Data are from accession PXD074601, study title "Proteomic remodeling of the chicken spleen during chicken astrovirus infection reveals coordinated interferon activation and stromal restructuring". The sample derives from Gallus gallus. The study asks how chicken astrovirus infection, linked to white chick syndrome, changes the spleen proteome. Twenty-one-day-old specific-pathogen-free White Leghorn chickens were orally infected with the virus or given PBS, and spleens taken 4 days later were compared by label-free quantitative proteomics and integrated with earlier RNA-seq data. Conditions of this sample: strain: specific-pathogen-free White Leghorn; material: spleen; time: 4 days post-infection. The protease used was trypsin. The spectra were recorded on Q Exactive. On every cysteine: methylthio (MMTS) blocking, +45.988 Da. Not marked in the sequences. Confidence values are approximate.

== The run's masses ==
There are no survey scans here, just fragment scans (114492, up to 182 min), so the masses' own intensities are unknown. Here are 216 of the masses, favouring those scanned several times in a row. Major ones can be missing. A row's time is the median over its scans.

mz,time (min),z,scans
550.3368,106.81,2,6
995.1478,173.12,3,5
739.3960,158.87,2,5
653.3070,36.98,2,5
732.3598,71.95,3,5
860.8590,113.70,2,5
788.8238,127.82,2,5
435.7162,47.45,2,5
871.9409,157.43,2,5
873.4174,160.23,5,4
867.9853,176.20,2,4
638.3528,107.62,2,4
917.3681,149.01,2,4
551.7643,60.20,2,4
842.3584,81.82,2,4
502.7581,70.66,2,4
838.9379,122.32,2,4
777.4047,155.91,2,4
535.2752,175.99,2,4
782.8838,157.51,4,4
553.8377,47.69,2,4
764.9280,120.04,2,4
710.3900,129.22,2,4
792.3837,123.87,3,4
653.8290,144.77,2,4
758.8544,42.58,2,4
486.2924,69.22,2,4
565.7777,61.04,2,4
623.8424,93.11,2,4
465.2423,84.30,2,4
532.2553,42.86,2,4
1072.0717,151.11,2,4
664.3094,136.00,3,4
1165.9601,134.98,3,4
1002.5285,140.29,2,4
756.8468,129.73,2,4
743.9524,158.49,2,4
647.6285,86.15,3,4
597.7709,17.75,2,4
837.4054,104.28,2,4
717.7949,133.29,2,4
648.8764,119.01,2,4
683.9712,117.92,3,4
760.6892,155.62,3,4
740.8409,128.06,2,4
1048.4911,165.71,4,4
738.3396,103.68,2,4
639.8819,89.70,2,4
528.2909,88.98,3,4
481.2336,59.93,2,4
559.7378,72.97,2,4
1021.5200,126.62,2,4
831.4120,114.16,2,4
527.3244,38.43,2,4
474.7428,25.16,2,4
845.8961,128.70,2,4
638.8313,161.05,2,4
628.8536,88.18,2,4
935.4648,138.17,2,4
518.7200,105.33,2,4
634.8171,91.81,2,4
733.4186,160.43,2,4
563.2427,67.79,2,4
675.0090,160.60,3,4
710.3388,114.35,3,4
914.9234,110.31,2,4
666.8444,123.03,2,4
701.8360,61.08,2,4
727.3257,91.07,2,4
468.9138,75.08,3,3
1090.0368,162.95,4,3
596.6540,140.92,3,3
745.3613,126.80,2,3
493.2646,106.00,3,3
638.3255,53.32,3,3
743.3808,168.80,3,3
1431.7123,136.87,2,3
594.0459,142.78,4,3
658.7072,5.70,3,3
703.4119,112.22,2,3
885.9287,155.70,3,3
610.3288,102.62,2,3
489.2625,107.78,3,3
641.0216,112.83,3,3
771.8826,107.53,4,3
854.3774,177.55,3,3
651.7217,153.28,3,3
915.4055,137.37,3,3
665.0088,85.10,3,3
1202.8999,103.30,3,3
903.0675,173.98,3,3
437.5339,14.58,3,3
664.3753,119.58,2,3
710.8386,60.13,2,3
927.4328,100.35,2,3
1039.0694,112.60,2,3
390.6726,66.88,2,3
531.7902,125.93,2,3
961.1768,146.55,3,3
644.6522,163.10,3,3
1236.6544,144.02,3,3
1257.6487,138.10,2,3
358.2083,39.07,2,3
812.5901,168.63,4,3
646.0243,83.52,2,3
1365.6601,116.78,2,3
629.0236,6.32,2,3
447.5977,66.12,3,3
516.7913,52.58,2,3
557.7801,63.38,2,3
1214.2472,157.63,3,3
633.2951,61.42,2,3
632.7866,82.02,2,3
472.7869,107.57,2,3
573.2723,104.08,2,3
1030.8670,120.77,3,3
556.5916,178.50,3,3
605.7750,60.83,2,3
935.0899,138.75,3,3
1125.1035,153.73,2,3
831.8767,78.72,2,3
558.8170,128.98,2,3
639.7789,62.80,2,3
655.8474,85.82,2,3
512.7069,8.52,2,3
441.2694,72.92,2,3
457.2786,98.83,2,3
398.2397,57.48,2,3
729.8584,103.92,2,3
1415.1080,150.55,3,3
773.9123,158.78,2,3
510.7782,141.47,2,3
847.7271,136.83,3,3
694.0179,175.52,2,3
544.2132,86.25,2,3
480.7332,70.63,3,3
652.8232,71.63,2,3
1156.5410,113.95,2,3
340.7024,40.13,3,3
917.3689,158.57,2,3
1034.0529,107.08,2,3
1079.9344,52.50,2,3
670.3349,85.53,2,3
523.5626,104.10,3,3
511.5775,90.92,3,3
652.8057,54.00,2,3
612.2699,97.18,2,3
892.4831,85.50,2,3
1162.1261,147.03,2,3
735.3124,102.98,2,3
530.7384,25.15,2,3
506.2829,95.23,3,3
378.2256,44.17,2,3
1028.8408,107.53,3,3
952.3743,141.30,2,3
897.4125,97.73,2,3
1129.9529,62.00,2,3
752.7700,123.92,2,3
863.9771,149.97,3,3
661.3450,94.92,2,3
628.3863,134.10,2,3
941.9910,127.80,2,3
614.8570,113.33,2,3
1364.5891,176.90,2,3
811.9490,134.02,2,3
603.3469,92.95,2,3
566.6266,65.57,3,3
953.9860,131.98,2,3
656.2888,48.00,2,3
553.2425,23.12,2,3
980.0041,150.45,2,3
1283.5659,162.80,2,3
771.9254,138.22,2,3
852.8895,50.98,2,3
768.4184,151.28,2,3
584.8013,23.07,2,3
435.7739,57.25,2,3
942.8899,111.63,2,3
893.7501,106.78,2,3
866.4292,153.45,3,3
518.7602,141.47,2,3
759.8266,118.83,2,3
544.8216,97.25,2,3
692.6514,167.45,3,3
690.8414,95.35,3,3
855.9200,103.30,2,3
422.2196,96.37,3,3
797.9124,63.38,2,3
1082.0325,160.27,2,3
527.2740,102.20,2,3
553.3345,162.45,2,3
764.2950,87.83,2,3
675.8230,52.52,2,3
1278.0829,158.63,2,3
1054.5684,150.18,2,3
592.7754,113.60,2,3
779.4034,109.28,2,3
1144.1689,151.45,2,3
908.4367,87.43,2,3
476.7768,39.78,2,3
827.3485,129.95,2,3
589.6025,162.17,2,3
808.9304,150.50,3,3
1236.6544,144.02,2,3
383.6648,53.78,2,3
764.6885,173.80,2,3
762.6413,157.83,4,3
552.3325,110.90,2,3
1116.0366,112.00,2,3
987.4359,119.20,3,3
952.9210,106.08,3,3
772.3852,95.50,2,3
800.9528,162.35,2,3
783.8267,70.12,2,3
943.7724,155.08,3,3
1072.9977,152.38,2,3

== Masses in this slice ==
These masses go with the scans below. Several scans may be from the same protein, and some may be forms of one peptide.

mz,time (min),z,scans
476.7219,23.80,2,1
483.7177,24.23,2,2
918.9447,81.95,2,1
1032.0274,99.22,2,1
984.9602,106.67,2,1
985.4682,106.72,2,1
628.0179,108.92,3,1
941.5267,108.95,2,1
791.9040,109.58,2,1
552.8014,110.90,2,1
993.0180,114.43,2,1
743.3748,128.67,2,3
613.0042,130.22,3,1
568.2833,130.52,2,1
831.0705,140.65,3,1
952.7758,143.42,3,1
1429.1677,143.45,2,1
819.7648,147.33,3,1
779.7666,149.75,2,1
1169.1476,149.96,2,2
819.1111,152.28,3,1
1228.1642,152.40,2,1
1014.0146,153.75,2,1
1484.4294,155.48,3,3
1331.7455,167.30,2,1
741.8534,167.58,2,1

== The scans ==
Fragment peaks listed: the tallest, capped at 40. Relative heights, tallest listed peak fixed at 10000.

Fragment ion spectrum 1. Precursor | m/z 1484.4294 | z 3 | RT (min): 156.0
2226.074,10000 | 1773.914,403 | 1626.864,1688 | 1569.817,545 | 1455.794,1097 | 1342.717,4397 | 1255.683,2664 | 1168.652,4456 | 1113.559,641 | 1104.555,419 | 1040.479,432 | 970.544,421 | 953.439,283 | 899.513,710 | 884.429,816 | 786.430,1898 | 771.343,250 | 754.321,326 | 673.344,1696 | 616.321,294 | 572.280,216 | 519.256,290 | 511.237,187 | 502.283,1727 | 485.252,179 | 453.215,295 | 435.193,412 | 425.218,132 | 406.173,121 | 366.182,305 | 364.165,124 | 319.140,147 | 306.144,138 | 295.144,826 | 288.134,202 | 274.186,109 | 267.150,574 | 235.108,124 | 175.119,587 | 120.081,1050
Peptide call: none found

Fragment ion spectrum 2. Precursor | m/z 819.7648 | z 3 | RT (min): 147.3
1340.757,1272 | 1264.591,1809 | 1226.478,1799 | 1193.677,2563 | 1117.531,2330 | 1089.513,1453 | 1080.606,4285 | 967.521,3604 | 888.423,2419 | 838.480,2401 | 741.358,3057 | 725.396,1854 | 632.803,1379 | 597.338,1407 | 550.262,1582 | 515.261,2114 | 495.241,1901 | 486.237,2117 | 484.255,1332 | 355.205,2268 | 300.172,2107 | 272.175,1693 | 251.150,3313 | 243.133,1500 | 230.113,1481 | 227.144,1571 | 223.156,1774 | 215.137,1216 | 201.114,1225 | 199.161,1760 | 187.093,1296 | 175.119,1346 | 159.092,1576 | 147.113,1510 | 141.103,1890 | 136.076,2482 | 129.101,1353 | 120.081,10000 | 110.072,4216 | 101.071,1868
Peptide call: HLTYPEFTQFLLEIQLEHAK (confidence 0.99)
From: Solute carrier family 25 member 13 (SLC25A13, A0A8V0XH10)
Fragment annotation: 101.071 = Imm-Q | 110.072 = Imm-H | 120.081 = Imm-F | 129.101 = y1-H2O | 136.076 = Imm-Y | 147.113 = y1 | 223.156 = a2 | 230.113 = internal TQ | 243.133 = internal LE | 251.150 = b2 | 355.205 = y3 | 484.255 = y4 | 486.237 = b8-H2O^2 | 495.241 = b8^2 | 515.261 = b4 | 550.262 = b9-H2O^2 | 597.338 = y5 | 632.803 = b10^2 | 725.396 = y6 | 741.358 = b6 | 838.480 = y7 | 888.423 = b7 | 967.521 = y8 | 1080.606 = y9 | 1117.531 = b9 | 1264.591 = b10 | 1340.757 = y11

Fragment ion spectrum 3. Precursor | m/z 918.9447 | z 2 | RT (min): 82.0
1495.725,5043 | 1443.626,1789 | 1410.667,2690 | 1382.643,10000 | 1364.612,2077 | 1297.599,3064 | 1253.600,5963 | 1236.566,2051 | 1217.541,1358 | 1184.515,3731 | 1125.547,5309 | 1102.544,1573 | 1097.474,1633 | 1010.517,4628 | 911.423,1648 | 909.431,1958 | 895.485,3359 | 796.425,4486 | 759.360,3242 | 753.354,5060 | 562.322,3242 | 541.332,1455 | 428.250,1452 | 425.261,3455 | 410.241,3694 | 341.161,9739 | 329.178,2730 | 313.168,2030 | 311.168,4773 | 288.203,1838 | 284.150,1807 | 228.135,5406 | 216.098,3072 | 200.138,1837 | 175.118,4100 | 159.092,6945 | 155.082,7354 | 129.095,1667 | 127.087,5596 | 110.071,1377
Peptide call: GPWLEQDDVSFHHLR via the M+1 peak (confidence 0.99)
From: NADH dehydrogenase [ubiquinone] 1 alpha subcomplex subunit 10, mitochondrial (RCJMB04_24e8, Q5ZIQ5)
Fragment annotation: 110.071 = Imm-H | 127.087 = a2 | 155.082 = b2 | 159.092 = Imm-W | 175.118 = y1 | 288.203 = y2 | 313.168 = a3 | 341.161 = b3 | 425.261 = y3 | 562.322 = y4 | 796.425 = y6 | 895.485 = y7 | 909.431 = parent-H2O^2 | 1010.517 = y8 | 1125.547 = y9 | 1236.566 = y10-NH3 | 1253.600 = y10 | 1382.643 = y11 | 1495.725 = y12

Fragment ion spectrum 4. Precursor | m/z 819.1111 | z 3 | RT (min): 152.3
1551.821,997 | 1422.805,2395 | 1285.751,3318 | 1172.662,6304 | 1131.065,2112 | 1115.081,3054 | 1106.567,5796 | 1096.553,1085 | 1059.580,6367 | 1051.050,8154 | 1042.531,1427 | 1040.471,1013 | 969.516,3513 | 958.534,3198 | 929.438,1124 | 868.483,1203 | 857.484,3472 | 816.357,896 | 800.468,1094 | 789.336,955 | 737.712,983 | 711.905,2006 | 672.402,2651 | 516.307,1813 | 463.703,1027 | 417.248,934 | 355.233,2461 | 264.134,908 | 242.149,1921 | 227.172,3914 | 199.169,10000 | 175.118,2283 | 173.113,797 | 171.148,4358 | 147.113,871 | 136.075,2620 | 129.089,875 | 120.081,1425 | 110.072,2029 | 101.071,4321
Peptide call: ILQYSDALEHLLTTGQGVVLER (confidence 0.99)
From: NADH dehydrogenase [ubiquinone] 1 alpha subcomplex subunit 10, mitochondrial (RCJMB04_24e8, Q5ZIQ5)
Fragment annotation: 101.071 = Imm-Q | 110.072 = Imm-H | 136.075 = Imm-Y | 175.118 = y1 | 227.172 = b2 | 242.149 = internal LQ | 355.233 = b3 | 417.248 = y3 | 516.307 = y4 | 672.402 = y6 | 711.905 = y13^2 | 800.468 = y7 | 857.484 = y8 | 868.483 = y16^2 | 958.534 = y9 | 969.516 = y18^2 | 1042.531 = y19-NH3^2 | 1051.050 = y19^2 | 1059.580 = y10 | 1106.567 = y20-NH3^2 | 1115.081 = y20^2 | 1172.662 = y11 | 1285.751 = y12 | 1422.805 = y13 | 1551.821 = y14

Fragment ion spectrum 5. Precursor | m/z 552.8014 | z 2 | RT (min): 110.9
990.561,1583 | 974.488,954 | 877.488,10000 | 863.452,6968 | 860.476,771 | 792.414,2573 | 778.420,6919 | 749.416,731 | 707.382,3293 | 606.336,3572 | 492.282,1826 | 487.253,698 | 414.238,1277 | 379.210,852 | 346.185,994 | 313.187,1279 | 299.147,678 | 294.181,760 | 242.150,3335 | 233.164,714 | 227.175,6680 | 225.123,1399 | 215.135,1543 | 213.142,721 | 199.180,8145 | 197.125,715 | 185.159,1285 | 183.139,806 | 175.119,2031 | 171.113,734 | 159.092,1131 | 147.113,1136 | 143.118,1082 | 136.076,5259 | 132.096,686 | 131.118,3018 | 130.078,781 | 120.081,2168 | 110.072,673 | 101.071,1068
Peptide call: LQAWLFGNR (confidence 0.99)
From: NADH dehydrogenase [ubiquinone] 1 alpha subcomplex subunit 10, mitochondrial (RCJMB04_24e8, Q5ZIQ5)
Fragment annotation: 101.071 = Imm-Q | 120.081 = Imm-F | 159.092 = Imm-W | 175.119 = y1 | 225.123 = b2-NH3 | 242.150 = b2 | 313.187 = b3 | 346.185 = y3 | 606.336 = y5 | 792.414 = y6 | 863.452 = y7 | 974.488 = y8-NH3
Apparently also in the isolation window: ILVATNLFGR [z=2] - 227.175 = b2 | 379.210 = y3 | 707.382 = y6 | 778.420 = y7 | 877.488 = y8

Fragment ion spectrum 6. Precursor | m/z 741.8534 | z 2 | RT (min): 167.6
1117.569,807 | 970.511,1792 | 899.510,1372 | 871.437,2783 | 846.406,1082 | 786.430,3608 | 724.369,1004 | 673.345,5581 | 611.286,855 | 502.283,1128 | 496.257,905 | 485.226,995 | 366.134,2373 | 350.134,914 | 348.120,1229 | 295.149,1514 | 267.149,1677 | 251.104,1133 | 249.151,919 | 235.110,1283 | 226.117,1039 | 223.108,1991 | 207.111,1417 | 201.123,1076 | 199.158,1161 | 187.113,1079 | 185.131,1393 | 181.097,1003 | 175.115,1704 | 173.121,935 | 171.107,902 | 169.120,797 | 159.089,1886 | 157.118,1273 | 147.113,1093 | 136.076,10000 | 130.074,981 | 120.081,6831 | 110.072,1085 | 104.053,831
Peptide call: YSDFVFLDAMFK (confidence 0.99)
From: NADH dehydrogenase [ubiquinone] 1 alpha subcomplex subunit 10, mitochondrial (RCJMB04_24e8, Q5ZIQ5)
Fragment annotation: 104.053 = Imm-M | 120.081 = Imm-F | 136.076 = Imm-Y | 147.113 = y1 | 223.108 = a2 | 251.104 = b2 | 348.120 = b3-H2O | 350.134 = internal SDF | 366.134 = b3 | 496.257 = y4 | 611.286 = y5 | 724.369 = y6 | 871.437 = y7 | 970.511 = y8 | 1117.569 = y9

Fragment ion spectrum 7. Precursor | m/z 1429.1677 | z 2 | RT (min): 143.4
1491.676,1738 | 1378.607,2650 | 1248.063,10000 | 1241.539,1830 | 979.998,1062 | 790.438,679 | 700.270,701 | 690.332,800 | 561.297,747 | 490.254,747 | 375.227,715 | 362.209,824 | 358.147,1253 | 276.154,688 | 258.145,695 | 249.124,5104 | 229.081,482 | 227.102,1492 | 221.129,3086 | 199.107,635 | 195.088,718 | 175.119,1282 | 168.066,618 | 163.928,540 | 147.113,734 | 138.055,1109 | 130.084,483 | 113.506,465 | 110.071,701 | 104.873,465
Peptide call: TFIPEMSETSEILHYTASEAEDVEK via the M+1 peak (confidence 0.90)
From: NADH dehydrogenase [ubiquinone] 1 alpha subcomplex subunit 10, mitochondrial (RCJMB04_24e8, Q5ZIQ5)
Fragment annotation: 110.071 = Imm-H | 130.084 = y1-NH3 | 147.113 = y1 | 199.107 = internal PE-CO | 221.129 = a2 | 227.102 = internal PE | 249.124 = b2 | 258.145 = y2-H2O | 276.154 = y2 | 358.147 = internal PEM | 362.209 = b3 | 375.227 = y3 | 490.254 = y4 | 690.332 = y6 | 1241.539 = y11 | 1248.063 = y22^2 | 1378.607 = y12 | 1491.676 = y13

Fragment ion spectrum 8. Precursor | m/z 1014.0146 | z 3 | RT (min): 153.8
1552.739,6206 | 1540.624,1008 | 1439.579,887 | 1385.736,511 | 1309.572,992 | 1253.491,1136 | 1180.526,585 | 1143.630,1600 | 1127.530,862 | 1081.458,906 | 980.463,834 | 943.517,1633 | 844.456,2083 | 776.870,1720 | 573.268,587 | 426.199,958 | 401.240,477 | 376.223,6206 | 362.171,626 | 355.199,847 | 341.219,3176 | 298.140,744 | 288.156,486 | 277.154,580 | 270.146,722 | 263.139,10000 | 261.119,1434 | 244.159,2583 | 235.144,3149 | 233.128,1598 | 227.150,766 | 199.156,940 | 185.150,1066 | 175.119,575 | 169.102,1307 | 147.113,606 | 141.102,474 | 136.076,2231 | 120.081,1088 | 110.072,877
Peptide call: none found

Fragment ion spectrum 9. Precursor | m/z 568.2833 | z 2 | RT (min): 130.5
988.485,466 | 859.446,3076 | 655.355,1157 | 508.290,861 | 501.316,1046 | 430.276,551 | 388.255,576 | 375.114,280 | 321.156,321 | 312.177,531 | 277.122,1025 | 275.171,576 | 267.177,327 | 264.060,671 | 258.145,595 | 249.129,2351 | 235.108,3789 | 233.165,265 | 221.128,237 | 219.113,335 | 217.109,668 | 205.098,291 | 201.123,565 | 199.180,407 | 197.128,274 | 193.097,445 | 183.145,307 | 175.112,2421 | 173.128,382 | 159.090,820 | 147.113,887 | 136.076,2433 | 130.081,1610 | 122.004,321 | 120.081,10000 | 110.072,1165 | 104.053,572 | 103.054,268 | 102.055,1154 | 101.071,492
Peptide call: FEGFFGLYR (confidence 0.65)
From: a variant or close relative of Solute carrier family 25 member 13 (SLC25A13, A0A8V0XH10), if the peptide is right
Fragment annotation: 102.055 = Imm-E | 120.081 = Imm-F | 136.076 = Imm-Y | 205.098 = internal GF | 277.122 = b2 | 321.156 = y2-NH3 | 508.290 = y4 | 655.355 = y5 | 859.446 = y7 | 988.485 = y8

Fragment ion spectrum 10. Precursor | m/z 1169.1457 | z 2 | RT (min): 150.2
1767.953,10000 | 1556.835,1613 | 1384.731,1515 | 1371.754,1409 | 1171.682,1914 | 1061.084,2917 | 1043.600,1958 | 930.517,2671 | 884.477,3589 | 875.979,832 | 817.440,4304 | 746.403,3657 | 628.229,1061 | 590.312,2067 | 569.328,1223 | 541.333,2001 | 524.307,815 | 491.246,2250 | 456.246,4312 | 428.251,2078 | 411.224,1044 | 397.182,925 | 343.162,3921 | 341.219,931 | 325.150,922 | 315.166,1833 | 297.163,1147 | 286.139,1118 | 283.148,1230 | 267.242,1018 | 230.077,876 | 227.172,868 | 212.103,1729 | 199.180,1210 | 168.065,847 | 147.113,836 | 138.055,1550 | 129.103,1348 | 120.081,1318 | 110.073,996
Peptide call: IIGDGLPNANTVQLLAGVVDQTK via the M+1 peak (confidence 0.99)
From: Solute carrier family 25 member 13 (SLC25A13, A0A8V0XH10)
Fragment annotation: 129.103 = y1-H2O | 147.113 = y1 | 199.180 = a2 | 212.103 = internal PN | 227.172 = b2 | 230.077 = internal GDG | 286.139 = internal IGD | 315.166 = internal NTV | 341.219 = internal VQL | 343.162 = internal VDQ | 397.182 = internal PNAN | 428.251 = a5 | 456.246 = b5 | 491.246 = y4 | 541.333 = a6 | 569.328 = b6 | 590.312 = y5 | 746.403 = y7 | 817.440 = y8 | 875.979 = y17-NH3^2 | 884.477 = y17^2 | 930.517 = y9 | 1043.600 = y10 | 1171.682 = y11 | 1556.835 = y15 | 1767.953 = y17

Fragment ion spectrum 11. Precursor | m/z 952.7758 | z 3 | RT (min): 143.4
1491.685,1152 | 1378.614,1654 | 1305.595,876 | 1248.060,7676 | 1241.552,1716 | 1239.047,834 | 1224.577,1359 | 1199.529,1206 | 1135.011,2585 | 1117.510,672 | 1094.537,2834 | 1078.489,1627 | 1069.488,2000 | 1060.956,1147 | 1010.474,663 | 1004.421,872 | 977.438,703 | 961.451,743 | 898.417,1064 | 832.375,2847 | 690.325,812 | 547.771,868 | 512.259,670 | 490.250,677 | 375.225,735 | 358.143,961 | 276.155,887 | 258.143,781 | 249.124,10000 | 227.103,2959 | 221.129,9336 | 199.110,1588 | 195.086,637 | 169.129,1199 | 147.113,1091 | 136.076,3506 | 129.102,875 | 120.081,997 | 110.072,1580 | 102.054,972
Peptide call: TFIPEMSETSEILHYTASEAEDVEK (confidence 0.99)
From: NADH dehydrogenase [ubiquinone] 1 alpha subcomplex subunit 10, mitochondrial (RCJMB04_24e8, Q5ZIQ5)
Fragment annotation: 102.054 = Imm-E | 110.072 = Imm-H | 120.081 = Imm-F | 129.102 = y1-H2O | 136.076 = Imm-Y | 147.113 = y1 | 221.129 = a2 | 227.103 = internal PE | 249.124 = b2 | 258.143 = y2-H2O | 276.155 = y2 | 358.143 = internal PEM | 375.225 = y3 | 490.250 = y4 | 690.325 = y6 | 832.375 = y22^3 | 961.451 = y17^2 | 977.438 = y9 | 1010.474 = b18-H2O^2 | 1069.488 = y19^2 | 1078.489 = y10 | 1135.011 = y20^2 | 1199.529 = y21^2 | 1239.047 = y22-H2O^2 | 1241.552 = y11 | 1248.060 = y22^2 | 1378.614 = y12 | 1491.685 = y13

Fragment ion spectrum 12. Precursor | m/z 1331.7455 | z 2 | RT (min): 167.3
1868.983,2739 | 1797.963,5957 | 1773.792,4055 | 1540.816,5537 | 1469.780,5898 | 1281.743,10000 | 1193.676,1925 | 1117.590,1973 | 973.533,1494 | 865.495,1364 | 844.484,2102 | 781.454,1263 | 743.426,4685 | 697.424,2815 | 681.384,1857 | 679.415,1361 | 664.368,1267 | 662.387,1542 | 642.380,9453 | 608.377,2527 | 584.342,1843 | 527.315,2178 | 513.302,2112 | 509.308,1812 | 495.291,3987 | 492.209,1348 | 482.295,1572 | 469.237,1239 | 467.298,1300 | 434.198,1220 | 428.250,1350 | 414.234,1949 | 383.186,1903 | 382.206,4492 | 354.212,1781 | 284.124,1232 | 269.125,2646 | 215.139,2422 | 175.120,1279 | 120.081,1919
Peptide call: VSPGNLLLAGSIAGMPAASLVTPADVIK (confidence 0.90)
From: Solute carrier family 25 member 13 (SLC25A13, A0A8V0XH10)
Fragment annotation: 382.206 = internal PGNL | 383.186 = internal PADV | 527.315 = y5-H2O | 642.380 = y6 | 664.368 = b7-NH3 | 681.384 = b7 | 743.426 = y7 | 865.495 = b9 | 1193.676 = b13 | 1281.743 = y13 | 1469.780 = y15 | 1540.816 = y16 | 1797.963 = y19 | 1868.983 = y20

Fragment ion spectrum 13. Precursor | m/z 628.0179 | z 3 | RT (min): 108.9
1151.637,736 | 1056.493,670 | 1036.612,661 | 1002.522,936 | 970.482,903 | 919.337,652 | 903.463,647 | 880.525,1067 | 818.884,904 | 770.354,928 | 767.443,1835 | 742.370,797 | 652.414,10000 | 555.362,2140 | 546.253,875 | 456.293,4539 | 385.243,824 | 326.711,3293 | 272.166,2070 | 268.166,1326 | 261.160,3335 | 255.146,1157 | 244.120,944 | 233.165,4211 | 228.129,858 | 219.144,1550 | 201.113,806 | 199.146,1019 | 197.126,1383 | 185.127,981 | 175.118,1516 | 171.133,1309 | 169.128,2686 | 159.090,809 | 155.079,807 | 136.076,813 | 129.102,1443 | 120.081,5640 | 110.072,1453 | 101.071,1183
Peptide call: LFVQDKDGVLDPVAIPR (confidence 0.99)
From: NADH dehydrogenase [ubiquinone] 1 alpha subcomplex subunit 10, mitochondrial (RCJMB04_24e8, Q5ZIQ5)
Fragment annotation: 101.071 = Imm-Q | 120.081 = Imm-F | 175.118 = y1 | 185.127 = internal AI | 197.126 = internal PV | 233.165 = a2 | 255.146 = y2-NH3 | 261.160 = b2 | 268.166 = internal PVA | 326.711 = y6^2 | 456.293 = y4 | 555.362 = y5 | 652.414 = y6 | 767.443 = y7 | 880.525 = y8 | 903.463 = b8 | 1002.522 = b9 | 1036.612 = y10 | 1151.637 = y11

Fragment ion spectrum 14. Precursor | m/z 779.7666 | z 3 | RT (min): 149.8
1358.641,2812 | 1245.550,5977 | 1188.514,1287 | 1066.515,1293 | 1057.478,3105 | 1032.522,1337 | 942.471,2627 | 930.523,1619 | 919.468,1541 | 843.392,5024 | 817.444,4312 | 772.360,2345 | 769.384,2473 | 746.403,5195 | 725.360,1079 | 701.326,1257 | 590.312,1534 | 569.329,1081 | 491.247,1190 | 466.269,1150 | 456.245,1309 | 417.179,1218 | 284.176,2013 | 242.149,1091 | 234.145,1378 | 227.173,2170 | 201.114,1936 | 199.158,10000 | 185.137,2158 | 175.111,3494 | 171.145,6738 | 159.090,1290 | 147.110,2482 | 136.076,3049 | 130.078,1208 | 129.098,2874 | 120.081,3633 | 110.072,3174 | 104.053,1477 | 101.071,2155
Peptide call: IIGDGLPNANTVQLLAGVVDQTK via the M+1 peak (confidence 0.90)
From: Solute carrier family 25 member 13 (SLC25A13, A0A8V0XH10)
Fragment annotation: 101.071 = Imm-Q | 147.110 = y1 | 227.173 = b2 | 242.149 = internal LAG | 456.245 = b5 | 491.247 = y4 | 569.329 = b6 | 590.312 = y5 | 746.403 = y7 | 817.444 = y8 | 930.523 = y9

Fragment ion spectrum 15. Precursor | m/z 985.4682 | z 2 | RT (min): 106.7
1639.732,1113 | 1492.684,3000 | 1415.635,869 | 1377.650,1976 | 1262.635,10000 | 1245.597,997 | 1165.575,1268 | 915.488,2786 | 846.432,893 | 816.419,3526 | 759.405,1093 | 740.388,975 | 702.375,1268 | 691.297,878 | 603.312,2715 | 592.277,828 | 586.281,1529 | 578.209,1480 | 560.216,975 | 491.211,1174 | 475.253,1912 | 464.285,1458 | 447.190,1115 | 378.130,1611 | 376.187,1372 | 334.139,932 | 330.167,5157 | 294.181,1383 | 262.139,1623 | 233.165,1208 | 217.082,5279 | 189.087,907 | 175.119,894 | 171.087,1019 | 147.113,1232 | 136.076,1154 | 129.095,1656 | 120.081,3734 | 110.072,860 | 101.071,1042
Peptide call: TDLFDDPSYVNVQNVDK via the M+1 peak (confidence 0.99)
From: SHC-transforming protein 1 (SHC1, A0A1D5NYP8)
Fragment annotation: 101.071 = Imm-Q | 120.081 = Imm-F | 136.076 = Imm-Y | 147.113 = y1 | 189.087 = a2 | 217.082 = b2 | 262.139 = y2 | 330.167 = b3 | 376.187 = internal DLF | 378.130 = internal FDD | 475.253 = y4 | 491.211 = internal DLFD | 586.281 = y5-NH3 | 603.312 = y5 | 702.375 = y6 | 816.419 = y7 | 915.488 = y8 | 1165.575 = y10 | 1245.597 = y11-NH3 | 1262.635 = y11 | 1377.650 = y12 | 1492.684 = y13 | 1639.732 = y14

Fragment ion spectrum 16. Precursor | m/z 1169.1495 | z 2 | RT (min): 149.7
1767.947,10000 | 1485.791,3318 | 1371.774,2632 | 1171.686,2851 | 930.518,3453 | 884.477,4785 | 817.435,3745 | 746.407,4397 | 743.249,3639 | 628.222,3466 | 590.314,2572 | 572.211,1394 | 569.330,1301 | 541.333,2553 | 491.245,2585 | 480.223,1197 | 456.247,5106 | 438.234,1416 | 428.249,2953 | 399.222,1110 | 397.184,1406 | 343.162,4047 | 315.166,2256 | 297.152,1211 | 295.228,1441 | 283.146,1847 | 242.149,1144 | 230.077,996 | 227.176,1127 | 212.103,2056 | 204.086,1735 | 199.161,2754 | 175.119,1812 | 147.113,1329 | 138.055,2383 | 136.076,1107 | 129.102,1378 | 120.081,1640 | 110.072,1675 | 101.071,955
Peptide call: IIGDGLPNANTVQLLAGVVDQTK via the M+1 peak (confidence 0.99)
From: Solute carrier family 25 member 13 (SLC25A13, A0A8V0XH10)
Fragment annotation: 101.071 = Imm-Q | 129.102 = y1-H2O | 147.113 = y1 | 212.103 = internal PN | 227.176 = b2 | 230.077 = internal GDG | 242.149 = internal QL | 315.166 = internal NTV | 343.162 = internal VDQ | 397.184 = internal PNAN | 399.222 = b4 | 428.249 = a5 | 438.234 = b5-H2O | 456.247 = b5 | 491.245 = y4 | 541.333 = a6 | 569.330 = b6 | 590.314 = y5 | 746.407 = y7 | 817.435 = y8 | 884.477 = y17^2 | 930.518 = y9 | 1171.686 = y11 | 1371.774 = y13 | 1767.947 = y17

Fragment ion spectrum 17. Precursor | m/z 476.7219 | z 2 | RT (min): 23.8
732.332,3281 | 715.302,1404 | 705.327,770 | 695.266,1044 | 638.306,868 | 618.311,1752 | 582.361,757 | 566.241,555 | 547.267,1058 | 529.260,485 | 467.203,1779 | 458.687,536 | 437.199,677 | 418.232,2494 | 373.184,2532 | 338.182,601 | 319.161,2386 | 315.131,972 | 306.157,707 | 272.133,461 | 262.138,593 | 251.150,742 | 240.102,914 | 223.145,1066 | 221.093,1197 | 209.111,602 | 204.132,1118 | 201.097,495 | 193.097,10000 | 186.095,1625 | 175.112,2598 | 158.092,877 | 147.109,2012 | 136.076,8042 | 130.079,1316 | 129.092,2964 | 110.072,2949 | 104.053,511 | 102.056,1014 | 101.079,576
Peptide call: GYNAEVGDK (confidence 0.99)
From: NADH dehydrogenase [ubiquinone] 1 alpha subcomplex subunit 10, mitochondrial (RCJMB04_24e8, Q5ZIQ5)
Fragment annotation: 102.056 = Imm-E | 136.076 = Imm-Y | 193.097 = a2 | 221.093 = b2 | 262.138 = y2 | 315.131 = internal NAE | 319.161 = y3 | 418.232 = y4 | 529.260 = y5-H2O | 547.267 = y5 | 618.311 = y6

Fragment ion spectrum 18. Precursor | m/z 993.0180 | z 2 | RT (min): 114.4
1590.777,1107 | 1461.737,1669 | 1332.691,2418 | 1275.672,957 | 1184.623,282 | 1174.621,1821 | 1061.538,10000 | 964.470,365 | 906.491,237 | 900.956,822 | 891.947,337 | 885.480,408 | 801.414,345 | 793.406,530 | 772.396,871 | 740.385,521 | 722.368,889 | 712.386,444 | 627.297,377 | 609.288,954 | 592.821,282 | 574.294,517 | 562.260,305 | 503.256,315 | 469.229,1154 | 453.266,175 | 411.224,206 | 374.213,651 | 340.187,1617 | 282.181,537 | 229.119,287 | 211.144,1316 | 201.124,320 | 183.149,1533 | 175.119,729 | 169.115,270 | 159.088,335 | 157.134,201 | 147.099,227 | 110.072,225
Peptide call: IAPLEEGTLPYNLAEAQR (confidence 0.99)
From: Solute carrier family 25 member 13 (SLC25A13, A0A8V0XH10)
Fragment annotation: 157.134 = a2 | 175.119 = y1 | 183.149 = internal PL-CO | 211.144 = internal PL | 282.181 = b3 | 340.187 = internal PLE | 374.213 = y3 | 411.224 = internal APLE | 469.229 = internal PLEE | 503.256 = y4 | 574.294 = y5 | 627.297 = internal PLEEGT | 722.368 = y13-H2O^2 | 793.406 = b8-H2O | 801.414 = y7 | 891.947 = y16-H2O^2 | 900.956 = y16^2 | 906.491 = b9-H2O | 1061.538 = y9 | 1174.621 = y10 | 1184.623 = b11 | 1275.672 = y11 | 1332.691 = y12 | 1461.737 = y13 | 1590.777 = y14

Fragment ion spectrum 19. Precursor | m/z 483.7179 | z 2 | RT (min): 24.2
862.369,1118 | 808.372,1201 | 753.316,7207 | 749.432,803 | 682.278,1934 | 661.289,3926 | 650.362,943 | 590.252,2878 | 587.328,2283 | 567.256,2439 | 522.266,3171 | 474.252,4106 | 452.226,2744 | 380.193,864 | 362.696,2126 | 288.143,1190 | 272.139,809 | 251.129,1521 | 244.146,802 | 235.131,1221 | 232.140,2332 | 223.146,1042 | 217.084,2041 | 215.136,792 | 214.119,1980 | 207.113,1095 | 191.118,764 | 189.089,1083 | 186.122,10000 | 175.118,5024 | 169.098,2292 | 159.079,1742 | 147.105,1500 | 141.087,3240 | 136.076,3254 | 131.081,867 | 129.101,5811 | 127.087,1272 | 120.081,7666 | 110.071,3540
Peptide call: NVADDYNR (confidence 0.90); else ASFANEDGR (confidence 0.05)
More than one peptide fits the precursor and some of the fragments.
Fragment annotation, taking the likeliest candidate: 136.076 = Imm-Y | 175.118 = y1 | 186.122 = a2 | 214.119 = b2 | 272.139 = y2-NH3 | 452.226 = y3 | 567.256 = y4 | 682.278 = y5 | 753.316 = y6

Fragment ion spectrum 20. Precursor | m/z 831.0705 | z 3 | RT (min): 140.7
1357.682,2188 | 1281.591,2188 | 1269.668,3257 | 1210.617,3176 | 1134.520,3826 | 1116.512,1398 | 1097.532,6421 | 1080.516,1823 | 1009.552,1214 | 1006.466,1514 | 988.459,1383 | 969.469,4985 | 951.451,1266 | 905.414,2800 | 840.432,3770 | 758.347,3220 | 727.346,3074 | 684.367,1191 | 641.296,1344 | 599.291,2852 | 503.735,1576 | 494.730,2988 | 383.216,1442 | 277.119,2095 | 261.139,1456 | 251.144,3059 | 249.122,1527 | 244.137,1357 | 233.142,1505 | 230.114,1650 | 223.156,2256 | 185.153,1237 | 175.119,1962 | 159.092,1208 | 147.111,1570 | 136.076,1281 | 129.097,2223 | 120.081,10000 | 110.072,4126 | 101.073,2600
Peptide call: HLNYTEFTQFLQELQSEHAR (confidence 0.99)
From: a variant or close relative of Solute carrier family 25 member 13 (SLC25A13, A0A8V0XH10)
Fragment annotation: 110.072 = Imm-H | 120.081 = Imm-F | 136.076 = Imm-Y | 175.119 = y1 | 223.156 = a2 | 230.114 = internal TQ | 233.142 = b2-H2O | 249.122 = internal FT | 277.119 = internal EF | 383.216 = y3 | 494.730 = b8-H2O^2 | 503.735 = b8^2 | 599.291 = y5 | 641.296 = b10^2 | 727.346 = y6 | 758.347 = b6 | 840.432 = y7 | 905.414 = b7 | 969.469 = y8 | 988.459 = b8-H2O | 1006.466 = b8 | 1080.516 = y9-NH3 | 1097.532 = y9 | 1116.512 = b9-H2O | 1134.520 = b9 | 1210.617 = y10 | 1281.591 = b10 | 1357.682 = y11

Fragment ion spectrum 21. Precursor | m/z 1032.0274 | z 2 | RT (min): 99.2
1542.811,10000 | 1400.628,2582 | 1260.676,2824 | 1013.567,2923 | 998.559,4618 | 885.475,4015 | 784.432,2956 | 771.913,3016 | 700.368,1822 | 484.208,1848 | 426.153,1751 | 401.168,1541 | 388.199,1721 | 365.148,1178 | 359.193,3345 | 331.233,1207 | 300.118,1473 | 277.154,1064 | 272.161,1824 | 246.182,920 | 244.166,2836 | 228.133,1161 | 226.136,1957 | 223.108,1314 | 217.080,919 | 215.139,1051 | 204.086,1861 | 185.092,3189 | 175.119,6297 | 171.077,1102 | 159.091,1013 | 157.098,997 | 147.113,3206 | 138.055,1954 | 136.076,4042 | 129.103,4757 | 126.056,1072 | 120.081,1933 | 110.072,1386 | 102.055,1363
Peptide call: ESTTTPGQYVLTGLQGGQPK via the M+1 peak (confidence 0.90)
From: SHC-transforming protein 1 (SHC1, A0A1D5NYP8)
Fragment annotation: 102.055 = a1 | 129.103 = y1-H2O | 136.076 = Imm-Y | 147.113 = y1 | 215.139 = internal LT | 217.080 = b2 | 244.166 = y2 | 272.161 = internal LTG | 300.118 = b3-H2O | 401.168 = b4-H2O | 771.913 = y15^2 | 784.432 = y8 | 885.475 = y9 | 998.559 = y10 | 1260.676 = y12 | 1542.811 = y15

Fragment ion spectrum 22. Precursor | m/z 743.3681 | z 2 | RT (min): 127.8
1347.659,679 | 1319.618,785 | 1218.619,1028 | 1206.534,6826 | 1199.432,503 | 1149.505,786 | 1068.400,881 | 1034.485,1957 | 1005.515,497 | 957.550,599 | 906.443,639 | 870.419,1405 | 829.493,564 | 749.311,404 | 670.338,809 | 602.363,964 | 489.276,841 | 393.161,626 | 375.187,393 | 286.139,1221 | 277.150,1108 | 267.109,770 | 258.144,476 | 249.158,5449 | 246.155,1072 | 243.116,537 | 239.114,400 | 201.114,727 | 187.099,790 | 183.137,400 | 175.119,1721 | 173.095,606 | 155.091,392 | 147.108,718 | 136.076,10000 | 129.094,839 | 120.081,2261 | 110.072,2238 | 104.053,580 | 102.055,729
Peptide call: HENVVNLIEICR via the M+1 peak (confidence 0.75)
From: Cyclin-dependent kinase 9 (CDK9, Q5ZKN1), if the peptide is right
Fragment annotation: 102.055 = Imm-E | 110.072 = Imm-H | 175.119 = y1 | 239.114 = a2 | 267.109 = b2 | 906.443 = y7 | 1005.515 = y8 | 1218.619 = y10 | 1347.659 = y11

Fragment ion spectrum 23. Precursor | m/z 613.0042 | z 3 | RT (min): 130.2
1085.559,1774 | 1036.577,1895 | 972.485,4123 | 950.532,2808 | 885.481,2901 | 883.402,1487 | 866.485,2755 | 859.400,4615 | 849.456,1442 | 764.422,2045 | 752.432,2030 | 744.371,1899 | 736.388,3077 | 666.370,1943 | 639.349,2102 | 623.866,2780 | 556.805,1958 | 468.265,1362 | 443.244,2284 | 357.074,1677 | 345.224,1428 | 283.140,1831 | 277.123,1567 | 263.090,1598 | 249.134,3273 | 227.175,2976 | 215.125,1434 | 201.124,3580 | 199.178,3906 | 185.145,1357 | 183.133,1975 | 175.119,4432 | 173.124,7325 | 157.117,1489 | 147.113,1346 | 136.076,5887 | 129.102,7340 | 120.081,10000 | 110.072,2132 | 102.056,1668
Peptide call: DLKPANILLDEFGHVR (confidence 0.90)
From: G protein-coupled receptor kinase (RCJMB04_19g20, Q5ZJB8)
Fragment annotation: 102.056 = Imm-E | 110.072 = Imm-H | 120.081 = Imm-F | 175.119 = y1 | 201.124 = a2 | 283.140 = internal PAN | 468.265 = y4 | 639.349 = b6 | 744.371 = y6 | 752.432 = b7 | 859.400 = y7 | 972.485 = y8 | 1085.559 = y9

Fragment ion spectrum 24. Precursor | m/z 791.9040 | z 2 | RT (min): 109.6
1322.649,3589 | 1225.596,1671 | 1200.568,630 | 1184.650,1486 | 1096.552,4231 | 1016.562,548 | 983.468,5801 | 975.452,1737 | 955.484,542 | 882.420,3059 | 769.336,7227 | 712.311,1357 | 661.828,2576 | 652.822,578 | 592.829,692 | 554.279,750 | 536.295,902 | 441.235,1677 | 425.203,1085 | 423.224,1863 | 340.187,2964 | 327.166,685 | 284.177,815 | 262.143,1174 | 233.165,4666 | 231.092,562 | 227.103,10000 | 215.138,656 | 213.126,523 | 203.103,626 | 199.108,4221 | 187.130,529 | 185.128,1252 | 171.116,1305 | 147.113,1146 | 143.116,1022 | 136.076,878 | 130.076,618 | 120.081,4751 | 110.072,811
Peptide call: FIPEITIGGTEYDK (confidence 0.99)
From: NADH dehydrogenase [ubiquinone] 1 alpha subcomplex subunit 10, mitochondrial (RCJMB04_24e8, Q5ZIQ5)
Fragment annotation: 120.081 = Imm-F | 136.076 = Imm-Y | 147.113 = y1 | 199.108 = internal PE-CO | 215.138 = internal IT | 227.103 = internal PE | 233.165 = a2 | 262.143 = y2 | 340.187 = internal IPE | 425.203 = y3 | 441.235 = internal PEIT | 652.822 = y12-H2O^2 | 661.828 = y12^2 | 712.311 = y6 | 769.336 = y7 | 882.420 = y8 | 983.468 = y9 | 1096.552 = y10 | 1225.596 = y11 | 1322.649 = y12

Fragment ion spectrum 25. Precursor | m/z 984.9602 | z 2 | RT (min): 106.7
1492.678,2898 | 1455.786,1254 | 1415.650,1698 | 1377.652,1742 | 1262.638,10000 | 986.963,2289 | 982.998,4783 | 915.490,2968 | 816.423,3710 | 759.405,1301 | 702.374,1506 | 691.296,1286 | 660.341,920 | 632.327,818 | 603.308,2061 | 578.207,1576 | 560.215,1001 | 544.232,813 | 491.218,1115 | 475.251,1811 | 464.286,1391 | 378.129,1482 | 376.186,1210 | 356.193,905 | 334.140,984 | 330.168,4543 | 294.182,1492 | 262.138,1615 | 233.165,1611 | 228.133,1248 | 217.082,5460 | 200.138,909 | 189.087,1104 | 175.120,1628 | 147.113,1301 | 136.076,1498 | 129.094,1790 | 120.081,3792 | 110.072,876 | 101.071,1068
Peptide call: TDLFDDPSYVNVQNVDK (confidence 0.99)
From: SHC-transforming protein 1 (SHC1, A0A1D5NYP8)
Fragment annotation: 101.071 = Imm-Q | 120.081 = Imm-F | 136.076 = Imm-Y | 147.113 = y1 | 189.087 = a2 | 200.138 = internal VQ-CO | 217.082 = b2 | 228.133 = internal VQ | 262.138 = y2 | 330.168 = b3 | 376.186 = internal DLF | 378.129 = internal FDD | 475.251 = y4 | 603.308 = y5 | 702.374 = y6 | 816.423 = y7 | 915.490 = y8 | 1262.638 = y11 | 1377.652 = y12 | 1492.678 = y13

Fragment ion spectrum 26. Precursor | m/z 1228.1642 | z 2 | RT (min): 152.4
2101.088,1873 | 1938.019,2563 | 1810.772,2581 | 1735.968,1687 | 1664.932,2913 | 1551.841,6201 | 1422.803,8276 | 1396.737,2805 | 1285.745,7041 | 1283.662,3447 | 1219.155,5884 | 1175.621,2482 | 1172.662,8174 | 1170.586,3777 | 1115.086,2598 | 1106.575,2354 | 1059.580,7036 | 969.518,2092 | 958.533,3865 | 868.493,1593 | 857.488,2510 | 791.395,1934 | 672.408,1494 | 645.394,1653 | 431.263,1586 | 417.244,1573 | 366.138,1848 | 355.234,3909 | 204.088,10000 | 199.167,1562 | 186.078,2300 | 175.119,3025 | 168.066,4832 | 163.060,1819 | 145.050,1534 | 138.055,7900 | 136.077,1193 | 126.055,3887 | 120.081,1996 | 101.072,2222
Same neutral mass as scan 4, at another charge and at about the same time. Recurring here: that scan's y10, y11, y12, y13, y14, y16^2, y18^2 and y20^2.
Peptide call: ILQYSDALEHLLTTGQGVVLER (confidence 0.99)
From: NADH dehydrogenase [ubiquinone] 1 alpha subcomplex subunit 10, mitochondrial (RCJMB04_24e8, Q5ZIQ5)
Fragment annotation: 101.072 = Imm-Q | 136.077 = Imm-Y | 175.119 = y1 | 355.234 = b3 | 417.244 = y3 | 672.408 = y6 | 791.395 = b7 | 857.488 = y8 | 868.493 = y16^2 | 958.533 = y9 | 969.518 = y18^2 | 1059.580 = y10 | 1106.575 = y20-NH3^2 | 1115.086 = y20^2 | 1170.586 = b10 | 1172.662 = y11 | 1219.155 = parent-H2O^2 | 1283.662 = b11 | 1285.745 = y12 | 1396.737 = b12 | 1422.803 = y13 | 1551.841 = y14 | 1664.932 = y15 | 1735.968 = y16 | 1938.019 = y18 | 2101.088 = y19

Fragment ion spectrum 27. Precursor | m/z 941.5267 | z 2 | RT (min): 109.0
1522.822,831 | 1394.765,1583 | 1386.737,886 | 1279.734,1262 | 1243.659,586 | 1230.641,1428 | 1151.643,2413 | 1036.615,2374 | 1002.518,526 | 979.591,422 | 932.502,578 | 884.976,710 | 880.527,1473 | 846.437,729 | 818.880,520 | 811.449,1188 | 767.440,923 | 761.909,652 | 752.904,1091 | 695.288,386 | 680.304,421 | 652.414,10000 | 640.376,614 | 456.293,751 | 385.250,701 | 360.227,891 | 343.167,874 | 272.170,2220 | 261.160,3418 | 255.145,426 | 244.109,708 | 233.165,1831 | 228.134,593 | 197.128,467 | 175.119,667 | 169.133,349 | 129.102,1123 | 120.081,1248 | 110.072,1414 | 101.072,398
The same neutral mass as scan 13, at another charge and at about the same time. The peaks in common include that scan's b9, y1, y4, y6, y7, y8, y10 and y11.
Peptide call: LFVQDKDGVLDPVAIPR (confidence 0.99)
From: NADH dehydrogenase [ubiquinone] 1 alpha subcomplex subunit 10, mitochondrial (RCJMB04_24e8, Q5ZIQ5)
Fragment annotation: 101.072 = Imm-Q | 120.081 = Imm-F | 169.133 = internal PV-CO | 175.119 = y1 | 197.128 = internal PV | 228.134 = internal VQ | 233.165 = a2 | 255.145 = y2-NH3 | 261.160 = b2 | 272.170 = y2 | 360.227 = b3 | 456.293 = y4 | 640.376 = y12^2 | 652.414 = y6 | 752.904 = y14-H2O^2 | 761.909 = y14^2 | 767.440 = y7 | 811.449 = y15^2 | 846.437 = b7 | 880.527 = y8 | 884.976 = y16^2 | 979.591 = y9 | 1002.518 = b9 | 1036.615 = y10 | 1151.643 = y11 | 1230.641 = b11 | 1279.734 = y12 | 1394.765 = y13 | 1522.822 = y14

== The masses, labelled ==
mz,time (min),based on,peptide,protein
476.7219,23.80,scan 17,GYNAEVGDK,"NADH dehydrogenase [ubiquinone] 1 alpha subcomplex subunit 10, mitochondrial (Q5ZIQ5)"
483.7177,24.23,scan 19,NVADDYNR,-
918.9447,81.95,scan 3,GPWLEQDDVSFHHLR via the M+1 peak,"NADH dehydrogenase [ubiquinone] 1 alpha subcomplex subunit 10, mitochondrial (Q5ZIQ5)"
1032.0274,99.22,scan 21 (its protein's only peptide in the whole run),ESTTTPGQYVLTGLQGGQPK via the M+1 peak,SHC1 (rests on one peptide)
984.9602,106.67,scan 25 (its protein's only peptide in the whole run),TDLFDDPSYVNVQNVDK,SHC1 (rests on one peptide)
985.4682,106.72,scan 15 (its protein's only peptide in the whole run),TDLFDDPSYVNVQNVDK via the M+1 peak,SHC1 (rests on one peptide)
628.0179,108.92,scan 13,LFVQDKDGVLDPVAIPR,"NADH dehydrogenase [ubiquinone] 1 alpha subcomplex subunit 10, mitochondrial (Q5ZIQ5)"
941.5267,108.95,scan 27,LFVQDKDGVLDPVAIPR,"NADH dehydrogenase [ubiquinone] 1 alpha subcomplex subunit 10, mitochondrial (Q5ZIQ5)"
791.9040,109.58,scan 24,FIPEITIGGTEYDK,"NADH dehydrogenase [ubiquinone] 1 alpha subcomplex subunit 10, mitochondrial (Q5ZIQ5)"
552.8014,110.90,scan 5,LQAWLFGNR,"NADH dehydrogenase [ubiquinone] 1 alpha subcomplex subunit 10, mitochondrial (Q5ZIQ5)"
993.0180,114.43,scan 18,IAPLEEGTLPYNLAEAQR,SLC25A13
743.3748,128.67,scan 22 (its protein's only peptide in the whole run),HENVVNLIEICR via the M+1 peak (uncertain),"CDK9, if the peptide is right (rests on one peptide)"
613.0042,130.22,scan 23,DLKPANILLDEFGHVR,G protein-coupled receptor kinase (Q5ZJB8)
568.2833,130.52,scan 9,FEGFFGLYR (uncertain),"a variant or close relative of SLC25A13, if the peptide is right"
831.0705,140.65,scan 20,HLNYTEFTQFLQELQSEHAR,a variant or close relative of SLC25A13
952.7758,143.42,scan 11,TFIPEMSETSEILHYTASEAEDVEK,"NADH dehydrogenase [ubiquinone] 1 alpha subcomplex subunit 10, mitochondrial (Q5ZIQ5)"
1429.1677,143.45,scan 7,TFIPEMSETSEILHYTASEAEDVEK via the M+1 peak,"NADH dehydrogenase [ubiquinone] 1 alpha subcomplex subunit 10, mitochondrial (Q5ZIQ5)"
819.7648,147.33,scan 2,HLTYPEFTQFLLEIQLEHAK,SLC25A13
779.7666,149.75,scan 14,IIGDGLPNANTVQLLAGVVDQTK via the M+1 peak,SLC25A13
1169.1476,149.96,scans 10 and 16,IIGDGLPNANTVQLLAGVVDQTK via the M+1 peak,SLC25A13
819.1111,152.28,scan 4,ILQYSDALEHLLTTGQGVVLER,"NADH dehydrogenase [ubiquinone] 1 alpha subcomplex subunit 10, mitochondrial (Q5ZIQ5)"
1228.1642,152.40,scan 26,ILQYSDALEHLLTTGQGVVLER,"NADH dehydrogenase [ubiquinone] 1 alpha subcomplex subunit 10, mitochondrial (Q5ZIQ5)"
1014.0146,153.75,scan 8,unknown,-
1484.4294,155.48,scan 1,unknown,-
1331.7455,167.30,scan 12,VSPGNLLLAGSIAGMPAASLVTPADVIK,SLC25A13
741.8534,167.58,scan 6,YSDFVFLDAMFK,"NADH dehydrogenase [ubiquinone] 1 alpha subcomplex subunit 10, mitochondrial (Q5ZIQ5)"

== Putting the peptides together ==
- Scans 2, 10, 12, 14, 16, 18 and 20: 5 peptides of Solute carrier family 25 member 13 (SLC25A13, A0A8V0XH10) or of its close relatives. Scan 9 may belong here too.
- Scans 3, 4, 5, 6, 7, 11, 13, 17, 24, 26 and 27: 8 peptides of NADH dehydrogenase [ubiquinone] 1 alpha subcomplex subunit 10, mitochondrial (RCJMB04_24e8, Q5ZIQ5). These scans cover residues 137-167, 170-181, 250-274, 287-332 and 348-356 of its 361 residues.
- Scans 15, 21 and 25: 2 peptides of SHC-transforming protein 1 (SHC1, A0A1D5NYP8). These scans cover residues 456-472 and 555-574 of its 626 residues.